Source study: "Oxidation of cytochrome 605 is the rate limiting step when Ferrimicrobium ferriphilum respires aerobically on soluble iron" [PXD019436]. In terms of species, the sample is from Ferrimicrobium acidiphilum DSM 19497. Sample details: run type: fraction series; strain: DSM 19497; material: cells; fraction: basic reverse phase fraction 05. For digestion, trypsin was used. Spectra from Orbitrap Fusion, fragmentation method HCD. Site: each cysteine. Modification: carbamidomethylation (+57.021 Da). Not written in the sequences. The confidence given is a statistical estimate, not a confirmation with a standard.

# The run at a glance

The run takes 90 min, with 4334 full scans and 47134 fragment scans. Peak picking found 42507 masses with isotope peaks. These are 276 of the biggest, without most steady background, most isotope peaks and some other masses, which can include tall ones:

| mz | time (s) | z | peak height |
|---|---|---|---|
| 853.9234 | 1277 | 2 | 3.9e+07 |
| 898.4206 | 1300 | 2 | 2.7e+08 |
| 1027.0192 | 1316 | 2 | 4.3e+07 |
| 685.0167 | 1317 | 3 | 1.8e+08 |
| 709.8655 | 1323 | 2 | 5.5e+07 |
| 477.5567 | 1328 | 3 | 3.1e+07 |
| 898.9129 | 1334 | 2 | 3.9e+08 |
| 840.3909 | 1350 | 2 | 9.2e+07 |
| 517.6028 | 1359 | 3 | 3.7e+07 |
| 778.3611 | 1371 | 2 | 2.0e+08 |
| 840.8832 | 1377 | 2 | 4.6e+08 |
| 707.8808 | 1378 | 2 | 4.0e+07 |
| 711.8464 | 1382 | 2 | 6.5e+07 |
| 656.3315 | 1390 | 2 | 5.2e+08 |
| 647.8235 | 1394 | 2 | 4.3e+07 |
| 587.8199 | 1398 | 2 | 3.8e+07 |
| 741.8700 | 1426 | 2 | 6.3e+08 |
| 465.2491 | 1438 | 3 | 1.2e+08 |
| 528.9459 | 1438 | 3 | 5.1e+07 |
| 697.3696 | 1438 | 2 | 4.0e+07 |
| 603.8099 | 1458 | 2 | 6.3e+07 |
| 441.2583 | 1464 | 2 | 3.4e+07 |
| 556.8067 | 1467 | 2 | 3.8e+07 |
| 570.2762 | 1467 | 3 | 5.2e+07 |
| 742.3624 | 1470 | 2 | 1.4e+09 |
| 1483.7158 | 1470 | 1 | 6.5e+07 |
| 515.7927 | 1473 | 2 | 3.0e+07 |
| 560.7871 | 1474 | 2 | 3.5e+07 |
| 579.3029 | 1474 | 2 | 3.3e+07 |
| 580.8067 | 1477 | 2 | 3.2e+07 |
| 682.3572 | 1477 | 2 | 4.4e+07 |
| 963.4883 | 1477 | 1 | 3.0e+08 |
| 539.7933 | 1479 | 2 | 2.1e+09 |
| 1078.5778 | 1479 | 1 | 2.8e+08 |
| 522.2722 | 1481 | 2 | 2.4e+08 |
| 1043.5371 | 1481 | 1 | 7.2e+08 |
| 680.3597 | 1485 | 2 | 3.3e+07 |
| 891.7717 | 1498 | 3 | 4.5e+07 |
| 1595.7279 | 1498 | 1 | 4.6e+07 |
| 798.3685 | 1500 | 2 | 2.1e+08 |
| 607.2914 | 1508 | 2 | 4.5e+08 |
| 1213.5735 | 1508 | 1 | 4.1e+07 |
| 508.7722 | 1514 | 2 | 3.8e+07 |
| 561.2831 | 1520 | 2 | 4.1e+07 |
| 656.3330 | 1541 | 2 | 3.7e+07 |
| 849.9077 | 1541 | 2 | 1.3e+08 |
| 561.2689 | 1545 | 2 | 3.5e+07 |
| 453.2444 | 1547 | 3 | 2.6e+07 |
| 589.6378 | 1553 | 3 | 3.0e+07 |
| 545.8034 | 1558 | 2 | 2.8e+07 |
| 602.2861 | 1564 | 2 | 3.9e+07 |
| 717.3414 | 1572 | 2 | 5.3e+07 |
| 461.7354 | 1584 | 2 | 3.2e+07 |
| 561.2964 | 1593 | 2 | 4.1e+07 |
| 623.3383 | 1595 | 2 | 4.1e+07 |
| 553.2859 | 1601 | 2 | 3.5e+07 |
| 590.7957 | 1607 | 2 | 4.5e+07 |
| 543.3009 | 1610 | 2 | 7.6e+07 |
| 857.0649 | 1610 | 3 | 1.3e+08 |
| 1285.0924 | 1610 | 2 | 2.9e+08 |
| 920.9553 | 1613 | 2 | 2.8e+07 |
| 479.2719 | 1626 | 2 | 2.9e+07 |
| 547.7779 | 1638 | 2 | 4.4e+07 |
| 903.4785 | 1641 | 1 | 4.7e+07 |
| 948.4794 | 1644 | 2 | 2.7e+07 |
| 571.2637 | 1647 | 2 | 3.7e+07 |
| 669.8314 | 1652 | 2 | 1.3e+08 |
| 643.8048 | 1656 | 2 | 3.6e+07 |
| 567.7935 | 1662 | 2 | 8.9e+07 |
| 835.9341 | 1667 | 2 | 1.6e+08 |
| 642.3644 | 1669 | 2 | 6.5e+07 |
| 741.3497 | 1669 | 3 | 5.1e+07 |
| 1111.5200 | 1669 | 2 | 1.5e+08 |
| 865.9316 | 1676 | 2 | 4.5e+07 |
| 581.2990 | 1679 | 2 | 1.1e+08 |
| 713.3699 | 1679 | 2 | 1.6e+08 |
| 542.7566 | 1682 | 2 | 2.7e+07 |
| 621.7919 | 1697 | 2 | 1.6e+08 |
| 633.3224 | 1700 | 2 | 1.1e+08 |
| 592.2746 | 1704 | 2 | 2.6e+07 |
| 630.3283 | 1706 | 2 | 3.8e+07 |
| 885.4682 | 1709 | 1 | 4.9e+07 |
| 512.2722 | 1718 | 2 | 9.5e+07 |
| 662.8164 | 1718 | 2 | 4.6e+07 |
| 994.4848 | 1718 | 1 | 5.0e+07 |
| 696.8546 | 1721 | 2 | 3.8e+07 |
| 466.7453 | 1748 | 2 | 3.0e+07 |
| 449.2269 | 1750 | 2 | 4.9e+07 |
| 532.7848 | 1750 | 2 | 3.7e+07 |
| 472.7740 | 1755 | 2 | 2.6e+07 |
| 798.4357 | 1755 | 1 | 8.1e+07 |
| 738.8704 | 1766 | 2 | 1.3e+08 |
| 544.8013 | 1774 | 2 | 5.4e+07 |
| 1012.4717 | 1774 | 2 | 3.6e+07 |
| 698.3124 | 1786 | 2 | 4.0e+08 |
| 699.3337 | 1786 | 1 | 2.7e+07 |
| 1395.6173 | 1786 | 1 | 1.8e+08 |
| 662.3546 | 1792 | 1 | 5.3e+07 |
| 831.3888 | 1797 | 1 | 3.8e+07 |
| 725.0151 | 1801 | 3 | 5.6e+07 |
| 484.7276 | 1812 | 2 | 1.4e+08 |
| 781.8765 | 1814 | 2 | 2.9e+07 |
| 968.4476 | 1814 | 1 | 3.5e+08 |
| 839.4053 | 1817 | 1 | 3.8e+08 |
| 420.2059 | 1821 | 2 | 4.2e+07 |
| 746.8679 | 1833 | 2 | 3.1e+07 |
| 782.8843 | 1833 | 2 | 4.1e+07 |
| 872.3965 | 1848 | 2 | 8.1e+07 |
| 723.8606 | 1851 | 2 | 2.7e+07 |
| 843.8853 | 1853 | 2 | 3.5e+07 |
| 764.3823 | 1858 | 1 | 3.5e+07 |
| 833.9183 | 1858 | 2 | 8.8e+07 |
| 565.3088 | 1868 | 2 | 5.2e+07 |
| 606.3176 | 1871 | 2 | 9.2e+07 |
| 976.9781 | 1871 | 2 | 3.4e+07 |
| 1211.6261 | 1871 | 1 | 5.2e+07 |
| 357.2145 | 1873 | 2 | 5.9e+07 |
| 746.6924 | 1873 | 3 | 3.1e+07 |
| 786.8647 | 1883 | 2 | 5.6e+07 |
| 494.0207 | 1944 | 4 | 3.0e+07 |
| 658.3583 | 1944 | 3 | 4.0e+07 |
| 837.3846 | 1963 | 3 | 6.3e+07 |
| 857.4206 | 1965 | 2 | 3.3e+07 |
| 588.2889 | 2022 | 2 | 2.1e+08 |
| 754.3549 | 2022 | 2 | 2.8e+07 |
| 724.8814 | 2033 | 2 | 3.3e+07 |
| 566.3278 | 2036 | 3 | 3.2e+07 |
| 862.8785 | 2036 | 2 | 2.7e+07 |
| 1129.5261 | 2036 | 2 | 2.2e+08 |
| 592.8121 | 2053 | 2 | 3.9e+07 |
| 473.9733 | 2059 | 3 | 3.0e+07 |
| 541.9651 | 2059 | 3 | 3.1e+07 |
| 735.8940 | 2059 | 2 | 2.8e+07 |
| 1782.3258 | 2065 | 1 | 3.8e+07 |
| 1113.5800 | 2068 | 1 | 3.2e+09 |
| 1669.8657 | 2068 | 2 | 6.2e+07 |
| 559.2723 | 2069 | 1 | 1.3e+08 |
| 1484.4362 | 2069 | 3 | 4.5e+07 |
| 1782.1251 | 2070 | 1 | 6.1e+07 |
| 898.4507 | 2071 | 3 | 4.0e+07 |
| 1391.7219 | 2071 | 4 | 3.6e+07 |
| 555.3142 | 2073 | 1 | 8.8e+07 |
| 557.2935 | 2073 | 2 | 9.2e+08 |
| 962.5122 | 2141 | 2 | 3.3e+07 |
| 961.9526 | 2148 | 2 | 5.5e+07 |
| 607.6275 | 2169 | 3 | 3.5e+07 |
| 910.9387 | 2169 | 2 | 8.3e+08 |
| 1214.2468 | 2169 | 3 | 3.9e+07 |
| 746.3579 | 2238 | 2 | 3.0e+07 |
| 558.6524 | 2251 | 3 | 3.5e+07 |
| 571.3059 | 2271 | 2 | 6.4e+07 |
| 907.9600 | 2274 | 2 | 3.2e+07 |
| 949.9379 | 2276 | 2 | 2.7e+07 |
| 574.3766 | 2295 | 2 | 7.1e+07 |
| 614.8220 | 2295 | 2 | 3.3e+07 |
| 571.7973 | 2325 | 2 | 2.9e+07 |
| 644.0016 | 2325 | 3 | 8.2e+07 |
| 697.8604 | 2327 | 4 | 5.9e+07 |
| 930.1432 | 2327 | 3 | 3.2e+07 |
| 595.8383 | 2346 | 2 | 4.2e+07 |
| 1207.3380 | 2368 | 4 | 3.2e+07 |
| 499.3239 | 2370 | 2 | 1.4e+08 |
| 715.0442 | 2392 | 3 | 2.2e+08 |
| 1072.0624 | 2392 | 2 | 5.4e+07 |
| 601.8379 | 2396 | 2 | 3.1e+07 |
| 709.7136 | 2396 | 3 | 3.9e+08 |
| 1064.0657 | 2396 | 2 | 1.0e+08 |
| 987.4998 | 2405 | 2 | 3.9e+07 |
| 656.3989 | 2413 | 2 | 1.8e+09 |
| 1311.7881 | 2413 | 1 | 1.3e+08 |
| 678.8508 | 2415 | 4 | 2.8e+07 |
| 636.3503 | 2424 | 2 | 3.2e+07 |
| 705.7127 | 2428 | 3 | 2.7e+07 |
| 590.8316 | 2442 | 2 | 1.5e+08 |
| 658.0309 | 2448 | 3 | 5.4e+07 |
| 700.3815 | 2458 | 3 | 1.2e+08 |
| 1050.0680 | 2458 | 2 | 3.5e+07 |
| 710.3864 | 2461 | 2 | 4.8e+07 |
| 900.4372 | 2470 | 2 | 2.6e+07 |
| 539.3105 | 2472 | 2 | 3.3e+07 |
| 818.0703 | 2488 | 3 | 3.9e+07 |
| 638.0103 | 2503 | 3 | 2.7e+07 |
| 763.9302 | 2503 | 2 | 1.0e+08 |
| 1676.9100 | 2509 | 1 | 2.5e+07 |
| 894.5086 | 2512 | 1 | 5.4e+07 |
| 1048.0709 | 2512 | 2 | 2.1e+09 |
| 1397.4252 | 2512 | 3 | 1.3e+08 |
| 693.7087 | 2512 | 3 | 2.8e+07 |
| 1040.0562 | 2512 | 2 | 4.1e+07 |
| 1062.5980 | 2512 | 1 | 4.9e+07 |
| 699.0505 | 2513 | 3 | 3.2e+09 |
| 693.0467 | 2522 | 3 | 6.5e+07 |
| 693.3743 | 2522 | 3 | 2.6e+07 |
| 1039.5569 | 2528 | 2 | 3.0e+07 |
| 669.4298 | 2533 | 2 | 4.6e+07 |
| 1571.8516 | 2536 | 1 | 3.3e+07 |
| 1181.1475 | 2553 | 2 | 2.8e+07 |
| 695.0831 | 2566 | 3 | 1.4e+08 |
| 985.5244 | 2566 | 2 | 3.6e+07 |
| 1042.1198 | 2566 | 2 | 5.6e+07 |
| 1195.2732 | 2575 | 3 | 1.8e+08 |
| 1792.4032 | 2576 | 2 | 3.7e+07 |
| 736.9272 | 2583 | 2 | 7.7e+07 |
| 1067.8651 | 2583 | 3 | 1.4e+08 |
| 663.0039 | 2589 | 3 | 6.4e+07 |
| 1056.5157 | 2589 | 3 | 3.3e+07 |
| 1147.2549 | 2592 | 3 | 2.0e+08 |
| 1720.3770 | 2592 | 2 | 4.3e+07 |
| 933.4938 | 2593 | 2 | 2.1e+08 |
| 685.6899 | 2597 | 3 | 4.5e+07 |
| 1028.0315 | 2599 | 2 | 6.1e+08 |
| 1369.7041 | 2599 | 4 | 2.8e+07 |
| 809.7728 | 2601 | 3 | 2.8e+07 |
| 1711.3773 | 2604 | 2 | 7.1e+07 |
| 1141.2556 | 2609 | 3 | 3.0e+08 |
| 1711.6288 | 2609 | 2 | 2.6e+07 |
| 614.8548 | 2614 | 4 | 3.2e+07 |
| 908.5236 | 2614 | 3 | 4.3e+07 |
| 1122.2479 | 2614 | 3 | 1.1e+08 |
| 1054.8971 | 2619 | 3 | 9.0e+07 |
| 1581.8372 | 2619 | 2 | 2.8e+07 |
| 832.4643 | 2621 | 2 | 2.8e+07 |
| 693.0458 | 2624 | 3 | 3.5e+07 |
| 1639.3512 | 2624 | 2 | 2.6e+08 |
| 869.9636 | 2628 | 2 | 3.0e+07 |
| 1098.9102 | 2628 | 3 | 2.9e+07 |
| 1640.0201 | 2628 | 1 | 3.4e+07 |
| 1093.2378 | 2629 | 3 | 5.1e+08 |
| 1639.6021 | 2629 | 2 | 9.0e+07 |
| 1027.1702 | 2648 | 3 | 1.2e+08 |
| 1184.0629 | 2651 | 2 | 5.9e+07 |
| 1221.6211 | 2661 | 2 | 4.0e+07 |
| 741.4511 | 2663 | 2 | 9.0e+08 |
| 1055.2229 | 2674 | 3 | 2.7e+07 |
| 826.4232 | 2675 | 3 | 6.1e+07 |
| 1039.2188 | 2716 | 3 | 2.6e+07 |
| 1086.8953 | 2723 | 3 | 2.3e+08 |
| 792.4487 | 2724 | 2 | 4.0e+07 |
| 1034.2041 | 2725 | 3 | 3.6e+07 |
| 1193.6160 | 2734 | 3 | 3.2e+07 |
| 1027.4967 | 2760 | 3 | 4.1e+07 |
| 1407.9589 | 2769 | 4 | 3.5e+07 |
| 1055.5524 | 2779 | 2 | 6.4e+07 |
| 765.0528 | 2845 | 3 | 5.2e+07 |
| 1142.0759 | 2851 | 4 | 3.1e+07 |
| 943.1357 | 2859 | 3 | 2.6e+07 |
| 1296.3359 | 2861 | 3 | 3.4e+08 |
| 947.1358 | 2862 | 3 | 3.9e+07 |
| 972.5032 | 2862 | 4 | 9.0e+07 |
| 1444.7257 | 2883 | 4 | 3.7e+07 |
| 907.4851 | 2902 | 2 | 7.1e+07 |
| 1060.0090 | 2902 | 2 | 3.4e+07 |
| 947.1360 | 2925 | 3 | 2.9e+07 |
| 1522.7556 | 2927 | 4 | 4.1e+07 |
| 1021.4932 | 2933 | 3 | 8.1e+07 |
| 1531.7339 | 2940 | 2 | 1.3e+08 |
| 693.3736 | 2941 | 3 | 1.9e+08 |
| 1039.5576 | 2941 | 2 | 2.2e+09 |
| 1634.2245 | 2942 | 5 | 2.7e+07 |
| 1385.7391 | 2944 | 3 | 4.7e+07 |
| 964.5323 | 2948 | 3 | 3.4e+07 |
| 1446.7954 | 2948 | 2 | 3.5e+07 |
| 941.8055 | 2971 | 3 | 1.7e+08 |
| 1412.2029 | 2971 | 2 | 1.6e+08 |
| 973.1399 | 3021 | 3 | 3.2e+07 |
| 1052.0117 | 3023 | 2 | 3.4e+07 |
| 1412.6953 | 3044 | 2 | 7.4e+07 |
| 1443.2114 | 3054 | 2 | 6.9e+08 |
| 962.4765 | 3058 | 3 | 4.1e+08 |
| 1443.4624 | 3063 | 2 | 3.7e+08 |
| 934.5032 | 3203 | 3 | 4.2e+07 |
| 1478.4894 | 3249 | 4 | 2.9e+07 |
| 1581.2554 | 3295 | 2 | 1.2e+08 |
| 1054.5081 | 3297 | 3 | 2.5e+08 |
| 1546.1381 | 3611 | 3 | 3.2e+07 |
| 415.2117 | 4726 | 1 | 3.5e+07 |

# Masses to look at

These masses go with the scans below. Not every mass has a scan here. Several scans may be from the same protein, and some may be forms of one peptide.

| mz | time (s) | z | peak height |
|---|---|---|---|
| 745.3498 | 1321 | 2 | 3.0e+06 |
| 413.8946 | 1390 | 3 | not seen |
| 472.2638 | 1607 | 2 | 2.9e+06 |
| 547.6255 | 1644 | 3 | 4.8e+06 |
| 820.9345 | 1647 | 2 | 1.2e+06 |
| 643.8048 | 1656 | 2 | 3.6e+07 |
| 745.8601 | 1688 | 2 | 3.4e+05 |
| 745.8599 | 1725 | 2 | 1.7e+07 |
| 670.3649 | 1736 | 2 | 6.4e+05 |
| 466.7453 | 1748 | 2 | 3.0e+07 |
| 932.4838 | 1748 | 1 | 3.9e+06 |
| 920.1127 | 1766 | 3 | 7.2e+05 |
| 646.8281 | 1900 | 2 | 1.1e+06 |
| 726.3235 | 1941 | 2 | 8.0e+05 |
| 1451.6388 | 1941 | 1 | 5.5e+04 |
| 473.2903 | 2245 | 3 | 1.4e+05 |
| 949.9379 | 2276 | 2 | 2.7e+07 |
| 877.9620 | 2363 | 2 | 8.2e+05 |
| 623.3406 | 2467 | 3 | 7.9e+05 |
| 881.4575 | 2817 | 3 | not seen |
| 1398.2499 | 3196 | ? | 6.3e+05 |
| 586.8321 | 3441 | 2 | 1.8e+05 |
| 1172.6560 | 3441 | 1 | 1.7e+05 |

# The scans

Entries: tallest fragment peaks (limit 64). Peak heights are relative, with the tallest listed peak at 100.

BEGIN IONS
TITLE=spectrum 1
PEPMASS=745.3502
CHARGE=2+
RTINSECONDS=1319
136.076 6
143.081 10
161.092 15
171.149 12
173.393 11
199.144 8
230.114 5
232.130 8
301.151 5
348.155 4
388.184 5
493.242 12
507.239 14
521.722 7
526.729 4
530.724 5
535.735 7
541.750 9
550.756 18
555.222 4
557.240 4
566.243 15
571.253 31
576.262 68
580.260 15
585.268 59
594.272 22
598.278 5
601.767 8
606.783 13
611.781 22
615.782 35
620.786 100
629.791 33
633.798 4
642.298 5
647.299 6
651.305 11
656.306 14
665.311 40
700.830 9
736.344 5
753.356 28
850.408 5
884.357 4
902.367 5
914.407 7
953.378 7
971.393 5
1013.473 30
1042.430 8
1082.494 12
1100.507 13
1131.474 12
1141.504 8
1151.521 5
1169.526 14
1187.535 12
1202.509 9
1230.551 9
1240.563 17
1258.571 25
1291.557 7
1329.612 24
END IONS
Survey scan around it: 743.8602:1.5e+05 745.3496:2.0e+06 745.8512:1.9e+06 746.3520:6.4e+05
Peak labels: imm(Y) (136.08), y2-18 (143.08), y2 (161.09), a2 (171.15), b2 (199.14), internal SAA (230.11), y3 (232.13), internal SAAA (301.15), internal PYS (348.16), b10^2+ (507.24), b11-18^2+ (541.75), b11^2+ (550.76), b12-18^2+ (585.27), b12^2+ (594.27), b13-18^2+ (620.79), b13^2+ (629.79), b14-18^2+ (656.31), b14^2+ (665.31), b15^2+ (700.83), p-18^2+ (736.34), b8 (753.36), b9 (850.41), b10 (1013.47), b11-18 (1082.49), b11 (1100.51), b12-18 (1169.53), b12 (1187.54), b13-18 (1240.56), b13 (1258.57), y14 (1291.56), b14 (1329.61)
First choice: VVGSAHSDPYSSAAAA (0.99)
Protein: Citrate synthase (aarA, A0A0D8FWD8)

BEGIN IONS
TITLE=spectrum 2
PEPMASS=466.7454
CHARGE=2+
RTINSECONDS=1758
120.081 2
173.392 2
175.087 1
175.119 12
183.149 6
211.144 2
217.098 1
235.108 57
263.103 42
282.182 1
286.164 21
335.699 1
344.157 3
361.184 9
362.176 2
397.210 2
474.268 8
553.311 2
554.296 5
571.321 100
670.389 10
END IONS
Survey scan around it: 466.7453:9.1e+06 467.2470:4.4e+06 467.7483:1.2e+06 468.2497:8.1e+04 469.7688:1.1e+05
Peak labels: imm(F) (120.08), y1 (175.12), internal PI-28 (183.15), internal PI (211.14), a2 (235.11), b2 (263.10), internal PIA (282.18), y5^2+ (286.16), y6^2+ (335.70), b3-18 (344.16), y3 (361.18), internal PIAD (397.21), y4 (474.27), y5-18 (553.31), b5-18 (554.30), y5 (571.32), y6 (670.39)
First choice: DFVPIADR (0.99)
Protein: Citrate synthase (aarA, A0A0D8FWD8)

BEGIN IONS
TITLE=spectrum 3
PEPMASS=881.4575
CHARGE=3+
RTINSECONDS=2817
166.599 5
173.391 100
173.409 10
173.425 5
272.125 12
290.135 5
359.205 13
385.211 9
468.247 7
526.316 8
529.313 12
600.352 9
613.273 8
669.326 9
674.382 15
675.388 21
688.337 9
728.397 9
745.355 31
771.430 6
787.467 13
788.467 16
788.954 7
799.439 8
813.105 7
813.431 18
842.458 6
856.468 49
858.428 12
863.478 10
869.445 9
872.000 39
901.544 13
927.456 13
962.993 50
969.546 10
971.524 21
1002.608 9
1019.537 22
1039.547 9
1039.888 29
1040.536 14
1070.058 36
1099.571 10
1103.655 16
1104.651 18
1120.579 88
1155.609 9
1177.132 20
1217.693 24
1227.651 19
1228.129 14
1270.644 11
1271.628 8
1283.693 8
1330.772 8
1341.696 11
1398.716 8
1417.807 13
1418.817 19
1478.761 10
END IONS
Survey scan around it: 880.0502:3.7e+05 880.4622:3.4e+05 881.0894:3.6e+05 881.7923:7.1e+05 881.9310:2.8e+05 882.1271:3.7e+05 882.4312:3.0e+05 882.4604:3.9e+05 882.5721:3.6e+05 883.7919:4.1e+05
Peak labels: b3-18 (272.13), b3 (290.14), y3 (359.21), b4-18 (385.21), y5 (529.31), y6 (600.35), y7 (728.40), b8-18 (771.43), y8 (799.44), y9 (856.47), y17^2+ (927.46), y18^2+ (962.99), y10 (969.55), y19^2+ (1019.54), y20^2+ (1070.06), y21^2+ (1120.58), y11 (1155.61), y22^2+ (1177.13), y23^2+ (1227.65), y12 (1270.64), y13 (1341.70), y14 (1478.76)
First choice: TSTITTIAEVFHADWIGAQAGLSPR (0.99)
Protein: phospholipase D (cls, A0A0D8FXW0)

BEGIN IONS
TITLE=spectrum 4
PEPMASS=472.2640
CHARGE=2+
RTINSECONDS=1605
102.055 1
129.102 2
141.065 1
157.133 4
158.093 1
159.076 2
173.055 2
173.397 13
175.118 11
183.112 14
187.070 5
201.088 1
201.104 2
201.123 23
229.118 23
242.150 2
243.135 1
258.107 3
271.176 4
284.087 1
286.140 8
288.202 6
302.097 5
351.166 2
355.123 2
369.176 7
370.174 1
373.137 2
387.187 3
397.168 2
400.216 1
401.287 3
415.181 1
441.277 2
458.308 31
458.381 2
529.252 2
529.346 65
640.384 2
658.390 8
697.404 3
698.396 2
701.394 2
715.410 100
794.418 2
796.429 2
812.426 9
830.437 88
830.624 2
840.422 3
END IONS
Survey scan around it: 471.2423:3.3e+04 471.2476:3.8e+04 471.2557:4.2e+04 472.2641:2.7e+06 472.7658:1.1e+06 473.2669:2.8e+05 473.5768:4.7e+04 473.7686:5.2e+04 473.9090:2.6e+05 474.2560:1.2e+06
Peak labels: imm(E) (102.06), y1-17 (158.09), internal GE-28 (159.08), internal DG (173.06), y1 (175.12), internal GE (187.07), internal EA (201.09), a2 (201.12), b2 (229.12), internal AGI (242.15), internal GEA (258.11), y2-17 (271.18), internal DGE-18 (284.09), b3 (286.14), y2 (288.20), internal DGE (302.10), internal DGEA (373.14), a4 (387.19), b4-18 (397.17), y3 (401.29), b4 (415.18), y4 (458.31), y5 (529.35), y6-18 (640.38), y6 (658.39), y7-18 (697.40), y7 (715.41), y8-18 (812.43), y8 (830.44)
First choice: LDGEAGILR (0.99)
Protein: Citrate synthase (aarA, A0A0D8FWD8)

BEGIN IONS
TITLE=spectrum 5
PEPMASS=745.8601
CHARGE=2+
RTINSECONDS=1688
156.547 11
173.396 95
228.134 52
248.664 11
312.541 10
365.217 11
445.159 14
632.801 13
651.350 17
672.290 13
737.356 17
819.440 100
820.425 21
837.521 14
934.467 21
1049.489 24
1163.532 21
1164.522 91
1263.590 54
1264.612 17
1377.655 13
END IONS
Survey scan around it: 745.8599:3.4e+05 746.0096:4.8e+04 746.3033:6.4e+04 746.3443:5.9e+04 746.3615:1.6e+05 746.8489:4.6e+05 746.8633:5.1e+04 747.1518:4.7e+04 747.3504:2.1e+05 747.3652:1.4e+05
Peak labels: b2 (228.13), y3 (365.22), internal VDDN(deam) (445.16), y6 (651.35), b6 (672.29), p-17^2+ (737.36), y8 (819.44), y9 (934.47), y10 (1049.49), y11 (1164.52), y12 (1263.59), y13 (1377.66)
First choice: INVDDN(deam)PASAQAFK (0.99)
Protein: Thioredoxin (trxA1, A0A0D8FWZ9)

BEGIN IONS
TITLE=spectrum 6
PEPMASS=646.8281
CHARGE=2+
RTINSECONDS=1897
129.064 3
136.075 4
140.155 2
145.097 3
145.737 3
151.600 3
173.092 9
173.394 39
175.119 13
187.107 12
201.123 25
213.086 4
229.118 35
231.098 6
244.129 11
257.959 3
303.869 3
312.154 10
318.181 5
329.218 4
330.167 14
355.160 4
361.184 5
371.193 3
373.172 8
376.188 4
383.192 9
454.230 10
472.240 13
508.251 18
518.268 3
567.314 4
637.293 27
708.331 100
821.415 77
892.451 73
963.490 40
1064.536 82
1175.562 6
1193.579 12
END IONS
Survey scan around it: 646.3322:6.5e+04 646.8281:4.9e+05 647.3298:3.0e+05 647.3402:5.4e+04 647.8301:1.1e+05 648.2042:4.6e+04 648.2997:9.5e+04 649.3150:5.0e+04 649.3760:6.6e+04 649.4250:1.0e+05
Peak labels: internal TA-28 (145.10), internal TA (173.09), y1 (175.12), a2 (201.12), internal ET-18 (213.09), b2 (229.12), internal ET (231.10), internal TAA (244.13), b3-18 (312.15), b3 (330.17), y3 (361.18), internal ETAA (373.17), b4-18 (383.19), b5-18 (454.23), b5 (472.24), y4 (508.25), b6-18 (567.31), y5 (637.29), y6 (708.33), y7 (821.42), y8 (892.45), y9 (963.49), y10 (1064.54), y11-18 (1175.56), y11 (1193.58)
First choice: VETAAIAEFADR (0.99)
Protein: Aminotransferase (FEAC_05990, A0A0D8FWK7)

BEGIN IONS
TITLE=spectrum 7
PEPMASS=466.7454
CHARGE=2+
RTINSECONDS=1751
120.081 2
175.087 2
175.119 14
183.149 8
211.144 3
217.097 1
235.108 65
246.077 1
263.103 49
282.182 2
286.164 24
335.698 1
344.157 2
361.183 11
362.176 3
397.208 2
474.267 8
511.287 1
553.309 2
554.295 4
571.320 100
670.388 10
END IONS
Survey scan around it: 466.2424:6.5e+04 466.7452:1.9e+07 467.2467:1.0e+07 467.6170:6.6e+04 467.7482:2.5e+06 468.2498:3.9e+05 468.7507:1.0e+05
Same precursor as scan 2 and at about the same time. Shared peaks include scan 2's b2, y1, y3, y4, y5, y5^2+, y6 and y6^2+.
Peak labels: imm(F) (120.08), y1 (175.12), internal PI-28 (183.15), internal PI (211.14), a2 (235.11), b2 (263.10), internal PIA (282.18), y5^2+ (286.16), y6^2+ (335.70), b3-18 (344.16), y3 (361.18), internal PIAD (397.21), y4 (474.27), y5-18 (553.31), b5-18 (554.30), y5 (571.32), y6 (670.39)
First choice: DFVPIADR (0.99)
Protein: Citrate synthase (aarA, A0A0D8FWD8)

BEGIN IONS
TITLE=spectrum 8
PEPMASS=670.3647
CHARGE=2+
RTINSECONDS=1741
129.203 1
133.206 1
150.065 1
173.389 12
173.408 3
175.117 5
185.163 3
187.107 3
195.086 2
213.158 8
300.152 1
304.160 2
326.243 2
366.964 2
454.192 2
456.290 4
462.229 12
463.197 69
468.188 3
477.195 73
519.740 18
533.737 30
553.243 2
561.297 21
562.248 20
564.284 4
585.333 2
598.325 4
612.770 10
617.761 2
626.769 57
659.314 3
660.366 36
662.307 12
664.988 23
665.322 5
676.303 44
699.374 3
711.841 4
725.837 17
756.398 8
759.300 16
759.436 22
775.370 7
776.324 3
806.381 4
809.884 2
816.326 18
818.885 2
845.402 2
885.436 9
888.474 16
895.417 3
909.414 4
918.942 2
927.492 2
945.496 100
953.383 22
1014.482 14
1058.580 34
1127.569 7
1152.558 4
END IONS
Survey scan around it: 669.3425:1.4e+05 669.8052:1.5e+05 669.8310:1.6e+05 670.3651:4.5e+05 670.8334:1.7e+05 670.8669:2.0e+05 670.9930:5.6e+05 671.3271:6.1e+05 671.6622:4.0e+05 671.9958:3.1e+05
Peak labels: y1 (175.12), a2 (185.16), b2 (213.16), b3 (326.24), y4 (456.29), y10^2+ (564.28), y5 (585.33), y6 (699.37), y7 (756.40), y8 (885.44), y9 (1014.48), y10 (1127.57)
First choice: VLIEEGNEPALR (0.90)
Protein: Thioredoxin (trxA1, A0A0D8FWZ9)

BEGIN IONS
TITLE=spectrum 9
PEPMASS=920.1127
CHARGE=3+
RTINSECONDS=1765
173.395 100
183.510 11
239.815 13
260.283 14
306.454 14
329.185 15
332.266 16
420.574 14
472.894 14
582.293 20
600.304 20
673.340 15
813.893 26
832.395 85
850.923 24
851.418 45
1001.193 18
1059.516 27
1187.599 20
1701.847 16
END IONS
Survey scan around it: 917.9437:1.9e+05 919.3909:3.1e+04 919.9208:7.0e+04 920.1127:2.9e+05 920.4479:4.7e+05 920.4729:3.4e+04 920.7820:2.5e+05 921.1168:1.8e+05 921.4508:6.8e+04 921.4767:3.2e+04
Peak labels: b4 (329.19), b7-18 (582.29), b7 (600.30), y8 (832.40), y16^2+ (850.92), y16^2+ 13C (851.42), y10 (1059.52), y11 (1187.60)
First choice: SVAAEAAASATQPSVTEQNISADAQANR (0.60)
Protein: Electron transfer flavoprotein subunit alpha (etfA, A0A0D8FSW0), if the peptide is right

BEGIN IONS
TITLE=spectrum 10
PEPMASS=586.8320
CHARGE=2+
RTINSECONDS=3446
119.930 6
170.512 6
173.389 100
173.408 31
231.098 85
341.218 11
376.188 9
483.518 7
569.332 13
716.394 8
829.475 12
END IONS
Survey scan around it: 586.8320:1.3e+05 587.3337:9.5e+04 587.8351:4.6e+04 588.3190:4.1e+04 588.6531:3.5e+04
Peak labels: y2 (231.10), internal LLN (341.22), b3 (376.19), b6 (716.39), b7 (829.48)
First choice: FLDLLNLLPD (0.90)
Protein: Thioredoxin (trxA1, A0A0D8FWZ9)

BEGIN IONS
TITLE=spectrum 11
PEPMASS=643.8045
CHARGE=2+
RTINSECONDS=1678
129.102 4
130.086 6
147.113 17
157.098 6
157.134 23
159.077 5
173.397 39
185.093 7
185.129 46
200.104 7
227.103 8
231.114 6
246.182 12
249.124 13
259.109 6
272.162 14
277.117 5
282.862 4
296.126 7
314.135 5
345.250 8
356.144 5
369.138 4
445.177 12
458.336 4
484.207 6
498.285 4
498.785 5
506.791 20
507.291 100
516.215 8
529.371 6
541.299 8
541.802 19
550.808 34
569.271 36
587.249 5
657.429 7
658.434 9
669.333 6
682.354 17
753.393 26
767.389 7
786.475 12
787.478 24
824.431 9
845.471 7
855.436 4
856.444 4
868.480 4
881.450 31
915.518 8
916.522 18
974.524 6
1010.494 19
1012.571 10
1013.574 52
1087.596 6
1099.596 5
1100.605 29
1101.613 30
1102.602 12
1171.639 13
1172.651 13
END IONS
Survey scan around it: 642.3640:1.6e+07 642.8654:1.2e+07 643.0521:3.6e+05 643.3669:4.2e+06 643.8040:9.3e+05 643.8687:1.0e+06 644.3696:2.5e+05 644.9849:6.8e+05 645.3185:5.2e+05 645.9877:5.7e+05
Peak labels: internal GAA (200.10), a2 (249.12), b2-18 (259.11), b2 (277.12), b4-18 (445.18), b5-18 (516.22), y5 (569.27), b6-18 (587.25), y6 (682.35), y7 (753.39), y8 (824.43), y9 (881.45), y10 (1010.49)
First choice: EFEGAAIGSSYR (0.99)
Protein: Aminotransferase (FEAC_05990, A0A0D8FWK7)
Likely co-fragmented peptide: IASPEEQALVVK (2+, m/z 642.36): y1 (147.11), b2 (185.13), y2 (246.18), b3 (272.16), y3 (345.25), y4 (458.34), y5 (529.37), y6 (657.43), y7 (786.48), y8 (915.52), y9 (1012.57), y10 (1099.60)

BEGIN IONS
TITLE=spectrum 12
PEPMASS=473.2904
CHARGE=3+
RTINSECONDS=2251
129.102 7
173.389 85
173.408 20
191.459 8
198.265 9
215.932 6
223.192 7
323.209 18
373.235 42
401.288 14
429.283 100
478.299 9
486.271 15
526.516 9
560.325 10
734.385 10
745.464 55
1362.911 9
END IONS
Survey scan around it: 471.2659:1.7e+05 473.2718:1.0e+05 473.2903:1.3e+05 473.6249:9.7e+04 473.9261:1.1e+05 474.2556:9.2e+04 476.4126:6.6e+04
Peak labels: y1-18 (129.10), y7^2+ (373.24), y4 (478.30), b4-17 (486.27), b5 (560.33), y7 (745.46)
First choice: FKVQGIPAVFAIK (0.85)
Protein: Thioredoxin (trxA1, A0A0D8FWZ9)

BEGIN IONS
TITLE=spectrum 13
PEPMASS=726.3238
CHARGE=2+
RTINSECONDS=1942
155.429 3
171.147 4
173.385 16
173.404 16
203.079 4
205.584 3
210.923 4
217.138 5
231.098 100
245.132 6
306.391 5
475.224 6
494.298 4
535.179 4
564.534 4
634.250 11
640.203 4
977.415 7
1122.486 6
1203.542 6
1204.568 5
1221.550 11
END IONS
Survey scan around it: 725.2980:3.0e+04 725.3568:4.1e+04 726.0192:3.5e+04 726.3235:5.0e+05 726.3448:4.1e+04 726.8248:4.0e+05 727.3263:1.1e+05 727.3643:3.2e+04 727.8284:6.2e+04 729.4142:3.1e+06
Peak labels: a2 (217.14), y2 (231.10), b2 (245.13), b4 (475.22), b10 (1122.49), b11-18 (1203.54), b11 (1221.55)
First choice: MLTEIGSM(ox)ENVPD (0.85)
Protein: Citrate synthase (aarA, A0A0D8FWD8)

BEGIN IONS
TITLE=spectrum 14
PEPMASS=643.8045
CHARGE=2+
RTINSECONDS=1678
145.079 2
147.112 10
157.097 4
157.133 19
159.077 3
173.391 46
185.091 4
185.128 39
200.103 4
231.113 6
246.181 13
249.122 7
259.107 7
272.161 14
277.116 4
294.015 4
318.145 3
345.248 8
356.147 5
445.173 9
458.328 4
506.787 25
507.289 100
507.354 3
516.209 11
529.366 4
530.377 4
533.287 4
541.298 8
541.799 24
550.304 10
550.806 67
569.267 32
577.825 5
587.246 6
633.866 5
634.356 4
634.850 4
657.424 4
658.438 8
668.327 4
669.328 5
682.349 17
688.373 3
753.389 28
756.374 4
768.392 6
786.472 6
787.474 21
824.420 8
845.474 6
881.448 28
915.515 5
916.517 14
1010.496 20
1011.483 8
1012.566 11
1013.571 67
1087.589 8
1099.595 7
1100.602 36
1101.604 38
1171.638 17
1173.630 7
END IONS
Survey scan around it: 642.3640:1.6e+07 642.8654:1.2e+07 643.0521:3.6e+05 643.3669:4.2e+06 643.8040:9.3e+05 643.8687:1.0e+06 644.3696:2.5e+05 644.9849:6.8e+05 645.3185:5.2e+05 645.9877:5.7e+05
The same precursor as scan 11 and at about the same time. Shared peaks include that scan's b2, y5, y6, y7, y8, y9 and y10.
Peak labels: a2 (249.12), b2-18 (259.11), b2 (277.12), b4-18 (445.17), b5-18 (516.21), y5 (569.27), b6-18 (587.25), y6 (682.35), y7 (753.39), y8 (824.42), y9 (881.45), y10 (1010.50)
First choice: EFEGAAIGSSYR (0.99)
Protein: Aminotransferase (FEAC_05990, A0A0D8FWK7)
Likely co-fragmented peptide: IASPEEQALVVK (2+, m/z 642.36): y1 (147.11), b2 (185.13), y2 (246.18), b3 (272.16), y3 (345.25), y6 (657.42), y7 (786.47), y8 (915.52), y9 (1012.57), y10 (1099.60)

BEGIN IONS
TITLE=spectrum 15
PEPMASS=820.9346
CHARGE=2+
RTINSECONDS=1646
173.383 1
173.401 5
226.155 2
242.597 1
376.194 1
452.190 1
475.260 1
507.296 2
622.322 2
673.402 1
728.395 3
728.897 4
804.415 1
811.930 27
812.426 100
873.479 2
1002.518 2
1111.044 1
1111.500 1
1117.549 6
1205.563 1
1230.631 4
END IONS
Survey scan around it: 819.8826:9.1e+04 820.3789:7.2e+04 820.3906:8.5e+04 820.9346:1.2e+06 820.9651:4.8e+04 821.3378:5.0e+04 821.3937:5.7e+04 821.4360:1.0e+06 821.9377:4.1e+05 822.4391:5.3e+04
Peak labels: internal PK (226.16), y4 (376.19), y5 (475.26), b5-17 (507.30), b6-17 (622.32), y7 (673.40), y14^2+ (728.40), y14^2+ 13C (728.90), p-18^2+ (811.93), p-17^2+ (812.43), y9 (873.48), y10 (1002.52), y11 (1117.55), y12 (1230.63)
First choice: QGPKLDEAEVVVSGGR (0.99)
Protein: Electron transfer flavoprotein subunit alpha (etfA, A0A0D8FSW0)

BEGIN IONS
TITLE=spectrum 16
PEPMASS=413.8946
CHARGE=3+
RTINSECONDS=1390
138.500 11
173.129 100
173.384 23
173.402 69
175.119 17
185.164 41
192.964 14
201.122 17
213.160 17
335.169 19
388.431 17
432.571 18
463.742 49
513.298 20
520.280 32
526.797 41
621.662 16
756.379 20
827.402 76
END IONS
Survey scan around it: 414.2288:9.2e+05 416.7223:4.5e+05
Peak labels: a2 (173.13), y1 (175.12), internal VI-28 (185.16), b2 (201.12), internal VI (213.16), y5^2+ (335.17), y8^2+ (463.74), y9^2+ (520.28), y7 (827.40)
First choice: TVIVASHELDR (0.99)
Protein: Glutamine transport ATP-binding protein GlnQ (glnQ, A0A0D8FSX5)

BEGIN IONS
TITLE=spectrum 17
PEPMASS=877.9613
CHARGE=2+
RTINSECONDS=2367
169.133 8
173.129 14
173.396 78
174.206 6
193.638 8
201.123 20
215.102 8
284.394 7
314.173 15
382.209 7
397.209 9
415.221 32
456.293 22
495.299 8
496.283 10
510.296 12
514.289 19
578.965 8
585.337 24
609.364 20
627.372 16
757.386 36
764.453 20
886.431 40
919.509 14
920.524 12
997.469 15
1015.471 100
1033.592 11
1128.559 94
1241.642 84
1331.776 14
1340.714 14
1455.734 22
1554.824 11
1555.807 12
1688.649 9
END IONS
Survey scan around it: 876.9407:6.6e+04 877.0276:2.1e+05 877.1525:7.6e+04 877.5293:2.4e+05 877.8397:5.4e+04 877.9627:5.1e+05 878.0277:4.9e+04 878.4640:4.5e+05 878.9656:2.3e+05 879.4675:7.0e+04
Peak labels: a2 (173.13), b2 (201.12), internal VD (215.10), internal VVD (314.17), b4-18 (397.21), b4 (415.22), y4 (456.29), b5-18 (496.28), b5 (514.29), y5 (585.34), b6-18 (609.36), b6 (627.37), y7 (757.39), y8 (886.43), y9-18 (997.47), y9 (1015.47), y10 (1128.56), y11 (1241.64), y12 (1340.71), y13 (1455.73), y14 (1554.82)
First choice: TVVDVLIEEGN(deam)EPALR (0.98)
Protein: Thioredoxin (trxA1, A0A0D8FWZ9)

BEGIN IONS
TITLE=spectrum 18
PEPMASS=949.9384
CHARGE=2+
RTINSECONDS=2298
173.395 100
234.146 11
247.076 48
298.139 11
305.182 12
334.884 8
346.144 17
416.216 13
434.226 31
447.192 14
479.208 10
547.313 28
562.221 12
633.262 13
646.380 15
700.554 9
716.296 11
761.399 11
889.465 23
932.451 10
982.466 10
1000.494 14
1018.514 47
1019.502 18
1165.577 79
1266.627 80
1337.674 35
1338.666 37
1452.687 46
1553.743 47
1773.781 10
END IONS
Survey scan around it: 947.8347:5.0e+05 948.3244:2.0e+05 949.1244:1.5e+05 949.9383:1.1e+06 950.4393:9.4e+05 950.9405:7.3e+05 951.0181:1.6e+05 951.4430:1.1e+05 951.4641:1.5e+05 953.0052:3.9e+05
Peak labels: y2 (234.15), b2 (247.08), y3 (305.18), b3 (346.14), y4-18 (416.22), y4 (434.23), b4 (447.19), y5 (547.31), b5 (562.22), b6 (633.26), y6 (646.38), b7-18 (716.30), y8 (889.47), y9-18 (1000.49), y9 (1018.51), y10 (1165.58), y11 (1266.63), y12 (1337.67), y12 13C (1338.67), y13 (1452.69), y14 (1553.74)
First choice: MDVTDATFEQDVIEASK (0.99)
Protein: Thioredoxin (trxA1, A0A0D8FWZ9)

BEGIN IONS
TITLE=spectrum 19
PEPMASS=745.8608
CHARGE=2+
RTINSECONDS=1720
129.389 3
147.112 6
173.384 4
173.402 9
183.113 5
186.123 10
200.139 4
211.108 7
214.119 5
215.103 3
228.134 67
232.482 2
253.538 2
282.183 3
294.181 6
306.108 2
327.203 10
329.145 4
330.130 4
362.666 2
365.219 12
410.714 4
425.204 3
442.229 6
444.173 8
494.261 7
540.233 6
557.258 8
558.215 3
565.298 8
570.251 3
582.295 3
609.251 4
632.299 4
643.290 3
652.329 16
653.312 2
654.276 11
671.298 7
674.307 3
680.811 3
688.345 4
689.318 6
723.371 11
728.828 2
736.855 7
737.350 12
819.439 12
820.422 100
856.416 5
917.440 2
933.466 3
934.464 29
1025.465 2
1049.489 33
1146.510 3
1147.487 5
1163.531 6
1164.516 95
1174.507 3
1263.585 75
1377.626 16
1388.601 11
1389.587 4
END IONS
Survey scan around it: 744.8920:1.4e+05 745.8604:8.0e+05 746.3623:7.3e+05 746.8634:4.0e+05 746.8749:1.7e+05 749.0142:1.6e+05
Same precursor as scan 5. A modification may sit on another residue here, which would move the fragments between the two sites. The peaks in common include that scan's b2, y3, y9, y10, y11, y12 and y13.
Peak labels: y1 (147.11), internal NV-28 (186.12), a2 (200.14), b2-17 (211.11), internal NV (214.12), internal VD (215.10), b2 (228.13), y2 (294.18), b3 (327.20), internal NVD (329.15), internal VDD (330.13), y3 (365.22), y8^2+ (410.71), b4-17 (425.20), b4 (442.23), internal NVDD (444.17), y4 (494.26), b5-17 (540.23), b5 (557.26), y5 (565.30), y12^2+ (632.30), y6 (652.33), b6-17 (654.28), b6 (671.30), y13-17^2+ (680.81), y13^2+ (689.32), y7 (723.37), p-18^2+ (736.86), p-17^2+ (737.35), y8 (820.42), y9-17 (917.44), y9 (934.46), y10 (1049.49), y11-18 (1146.51), y11-17 (1147.49), y11 (1164.52), y12 (1263.59), y13 (1377.63)
First choice: INVDDNPASAQ(deam)AFK (0.99)
Protein: Thioredoxin (trxA1, A0A0D8FWZ9)

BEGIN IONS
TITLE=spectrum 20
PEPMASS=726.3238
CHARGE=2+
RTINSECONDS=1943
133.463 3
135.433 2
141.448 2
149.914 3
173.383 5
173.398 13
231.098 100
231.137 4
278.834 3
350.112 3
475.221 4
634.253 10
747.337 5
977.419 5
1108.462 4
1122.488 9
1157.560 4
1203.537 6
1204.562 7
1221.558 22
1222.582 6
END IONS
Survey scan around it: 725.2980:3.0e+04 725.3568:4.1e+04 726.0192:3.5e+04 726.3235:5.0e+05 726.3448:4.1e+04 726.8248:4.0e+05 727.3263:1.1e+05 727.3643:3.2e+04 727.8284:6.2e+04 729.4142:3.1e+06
The same precursor as scan 13 and at about the same time. The peaks in common include scan 13's b4, b10, b11 and y2.
Peak labels: y2 (231.10), b4 (475.22), y9 (977.42), b10 (1122.49), b11-18 (1203.54), b11 (1221.56)
First choice: MLTEIGSM(ox)ENVPD (0.65)
Protein: Citrate synthase (aarA, A0A0D8FWD8), if the peptide is right

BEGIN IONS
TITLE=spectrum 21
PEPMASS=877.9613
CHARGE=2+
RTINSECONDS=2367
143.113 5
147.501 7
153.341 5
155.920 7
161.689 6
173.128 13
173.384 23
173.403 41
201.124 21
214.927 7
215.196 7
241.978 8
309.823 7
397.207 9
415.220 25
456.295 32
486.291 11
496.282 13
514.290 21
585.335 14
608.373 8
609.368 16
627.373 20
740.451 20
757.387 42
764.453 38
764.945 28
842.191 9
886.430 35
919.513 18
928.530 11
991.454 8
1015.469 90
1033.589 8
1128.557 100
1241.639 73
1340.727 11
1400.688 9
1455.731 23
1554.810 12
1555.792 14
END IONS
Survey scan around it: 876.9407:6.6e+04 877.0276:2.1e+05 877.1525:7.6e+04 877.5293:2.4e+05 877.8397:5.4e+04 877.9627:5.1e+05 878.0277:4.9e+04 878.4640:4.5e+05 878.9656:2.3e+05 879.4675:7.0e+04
The same precursor as scan 17 and at about the same time. Recurring here: scan 17's y5, y7, y8, y9, y10, y11, y13 and y14.
Peak labels: a2 (173.13), b2 (201.12), b4-18 (397.21), b4 (415.22), y4 (456.30), a5 (486.29), b5-18 (496.28), b5 (514.29), y5 (585.34), b6-18 (609.37), b6 (627.37), b7 (740.45), y7 (757.39), y8 (886.43), y9 (1015.47), y10 (1128.56), y11 (1241.64), y13 (1455.73), y14 (1554.81)
First choice: TVVDVLIEEGN(deam)EPALR (0.98)
Protein: Thioredoxin (trxA1, A0A0D8FWZ9)

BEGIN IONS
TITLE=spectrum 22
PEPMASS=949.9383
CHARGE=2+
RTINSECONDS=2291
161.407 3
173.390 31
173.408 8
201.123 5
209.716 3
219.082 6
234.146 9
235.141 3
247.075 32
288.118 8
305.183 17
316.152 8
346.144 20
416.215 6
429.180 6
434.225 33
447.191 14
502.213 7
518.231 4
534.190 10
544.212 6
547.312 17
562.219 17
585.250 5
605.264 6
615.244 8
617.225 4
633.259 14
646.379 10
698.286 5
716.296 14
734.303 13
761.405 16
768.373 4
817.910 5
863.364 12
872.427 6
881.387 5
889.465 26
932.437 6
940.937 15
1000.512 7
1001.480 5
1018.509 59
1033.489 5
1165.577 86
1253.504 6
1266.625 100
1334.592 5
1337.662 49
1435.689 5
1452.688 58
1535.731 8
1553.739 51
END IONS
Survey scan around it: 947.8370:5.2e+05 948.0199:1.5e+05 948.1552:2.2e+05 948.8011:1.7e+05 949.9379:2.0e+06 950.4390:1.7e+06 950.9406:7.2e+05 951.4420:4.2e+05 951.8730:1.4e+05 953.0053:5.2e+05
Same precursor as scan 18 and at about the same time. Recurring here: that scan's y6, y8, y9, y10, y11, y12, y13 and y14.
Peak labels: internal VT (201.12), a2 (219.08), y2 (234.15), b2 (247.08), internal TDA (288.12), y3 (305.18), internal DVT (316.15), b3 (346.14), y4-18 (416.22), b4-18 (429.18), y4 (434.23), b4 (447.19), b5-18 (544.21), y5 (547.31), b5 (562.22), a6 (605.26), b6-18 (615.24), b6 (633.26), y6 (646.38), b7-18 (716.30), b7 (734.30), y7 (761.41), y14-18^2+ (768.37), b8-18 (863.36), y8 (889.47), p-18^2+ (940.94), y9-17 (1001.48), y9 (1018.51), y10 (1165.58), b11 (1253.50), y11 (1266.63), y12 (1337.66), y13 (1452.69), y14-18 (1535.73), y14 (1553.74)
First choice: MDVTDATFEQDVIEASK (0.99)
Protein: Thioredoxin (trxA1, A0A0D8FWZ9)

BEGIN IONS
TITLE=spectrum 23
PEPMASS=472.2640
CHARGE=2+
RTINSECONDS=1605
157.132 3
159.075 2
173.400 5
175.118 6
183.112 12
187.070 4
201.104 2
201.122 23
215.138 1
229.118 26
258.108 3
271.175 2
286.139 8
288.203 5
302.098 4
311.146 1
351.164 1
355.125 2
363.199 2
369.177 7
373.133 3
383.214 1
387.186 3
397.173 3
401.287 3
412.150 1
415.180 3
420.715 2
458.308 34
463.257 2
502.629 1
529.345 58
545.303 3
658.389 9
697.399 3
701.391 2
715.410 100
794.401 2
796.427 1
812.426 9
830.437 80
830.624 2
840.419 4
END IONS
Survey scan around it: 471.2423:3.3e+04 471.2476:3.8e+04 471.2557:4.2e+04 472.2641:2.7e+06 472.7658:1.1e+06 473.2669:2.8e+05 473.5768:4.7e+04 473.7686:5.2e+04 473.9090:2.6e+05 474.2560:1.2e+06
The same precursor as scan 4 and at about the same time. The peaks in common include scan 4's y1, y2, y3, y4, y5, y6, y7 and y8.
Peak labels: internal GE-28 (159.08), y1 (175.12), internal GE (187.07), a2 (201.12), b2 (229.12), internal GEA (258.11), y2-17 (271.18), b3 (286.14), y2 (288.20), internal DGE (302.10), internal DGEA (373.13), a4 (387.19), b4-18 (397.17), y3 (401.29), b4 (415.18), y4 (458.31), p-18^2+ (463.26), y5 (529.35), y6 (658.39), y7-18 (697.40), y7 (715.41), y8-18 (812.43), y8 (830.44)
First choice: LDGEAGILR (0.99)
Protein: Citrate synthase (aarA, A0A0D8FWD8)

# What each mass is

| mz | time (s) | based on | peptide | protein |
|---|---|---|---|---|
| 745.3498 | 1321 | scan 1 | VVGSAHSDPYSSAAAA | aarA |
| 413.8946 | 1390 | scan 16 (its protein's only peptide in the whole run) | TVIVASHELDR | glnQ (rests on one peptide) |
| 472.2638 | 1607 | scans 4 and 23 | LDGEAGILR | aarA |
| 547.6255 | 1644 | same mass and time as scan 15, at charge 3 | QGPKLDEAEVVVSGGR | etfA |
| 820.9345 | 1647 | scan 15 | QGPKLDEAEVVVSGGR | etfA |
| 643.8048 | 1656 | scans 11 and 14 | EFEGAAIGSSYR | Aminotransferase (A0A0D8FWK7) |
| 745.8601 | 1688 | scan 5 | INVDDN(deam)PASAQAFK | trxA1 |
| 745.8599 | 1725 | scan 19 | INVDDNPASAQ(deam)AFK | trxA1 |
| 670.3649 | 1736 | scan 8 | VLIEEGNEPALR | trxA1 |
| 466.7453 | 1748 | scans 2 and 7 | DFVPIADR | aarA |
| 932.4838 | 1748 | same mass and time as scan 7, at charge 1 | DFVPIADR | aarA |
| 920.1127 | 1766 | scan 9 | SVAAEAAASATQPSVTEQNISADAQANR (uncertain) | etfA, if the peptide is right |
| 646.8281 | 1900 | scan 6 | VETAAIAEFADR | Aminotransferase (A0A0D8FWK7) |
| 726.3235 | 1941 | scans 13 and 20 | MLTEIGSM(ox)ENVPD | aarA |
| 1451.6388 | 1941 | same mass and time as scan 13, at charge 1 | MLTEIGSM(ox)ENVPD | aarA |
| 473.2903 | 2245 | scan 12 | FKVQGIPAVFAIK | trxA1 |
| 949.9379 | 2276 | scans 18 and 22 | MDVTDATFEQDVIEASK | trxA1 |
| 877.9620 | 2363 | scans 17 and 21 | TVVDVLIEEGN(deam)EPALR | trxA1 |
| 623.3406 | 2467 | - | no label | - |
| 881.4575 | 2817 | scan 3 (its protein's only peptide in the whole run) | TSTITTIAEVFHADWIGAQAGLSPR | cls (rests on one peptide) |
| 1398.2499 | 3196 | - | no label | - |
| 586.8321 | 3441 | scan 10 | FLDLLNLLPD | trxA1 |
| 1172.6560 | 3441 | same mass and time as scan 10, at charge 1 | FLDLLNLLPD | trxA1 |

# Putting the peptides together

- Scans 1, 2, 4, 7, 13 and 23: 4 peptides of Citrate synthase (aarA, A0A0D8FWD8). These scans cover residues 57-65, 239-254, 273-285 and 415-422 of its 422 residues. Scan 20 may belong here too.
- Scans 5, 8, 10, 12, 17, 18, 19, 21 and 22: 6 peptides of Thioredoxin (trxA1, A0A0D8FWZ9). These scans cover residues 3-19, 58-82, 111-126 and 211-220 of its 237 residues.
- Scans 6, 11 and 14: 2 peptides of Aminotransferase (FEAC_05990, A0A0D8FWK7). These scans cover residues 187-198 and 340-351 of its 401 residues.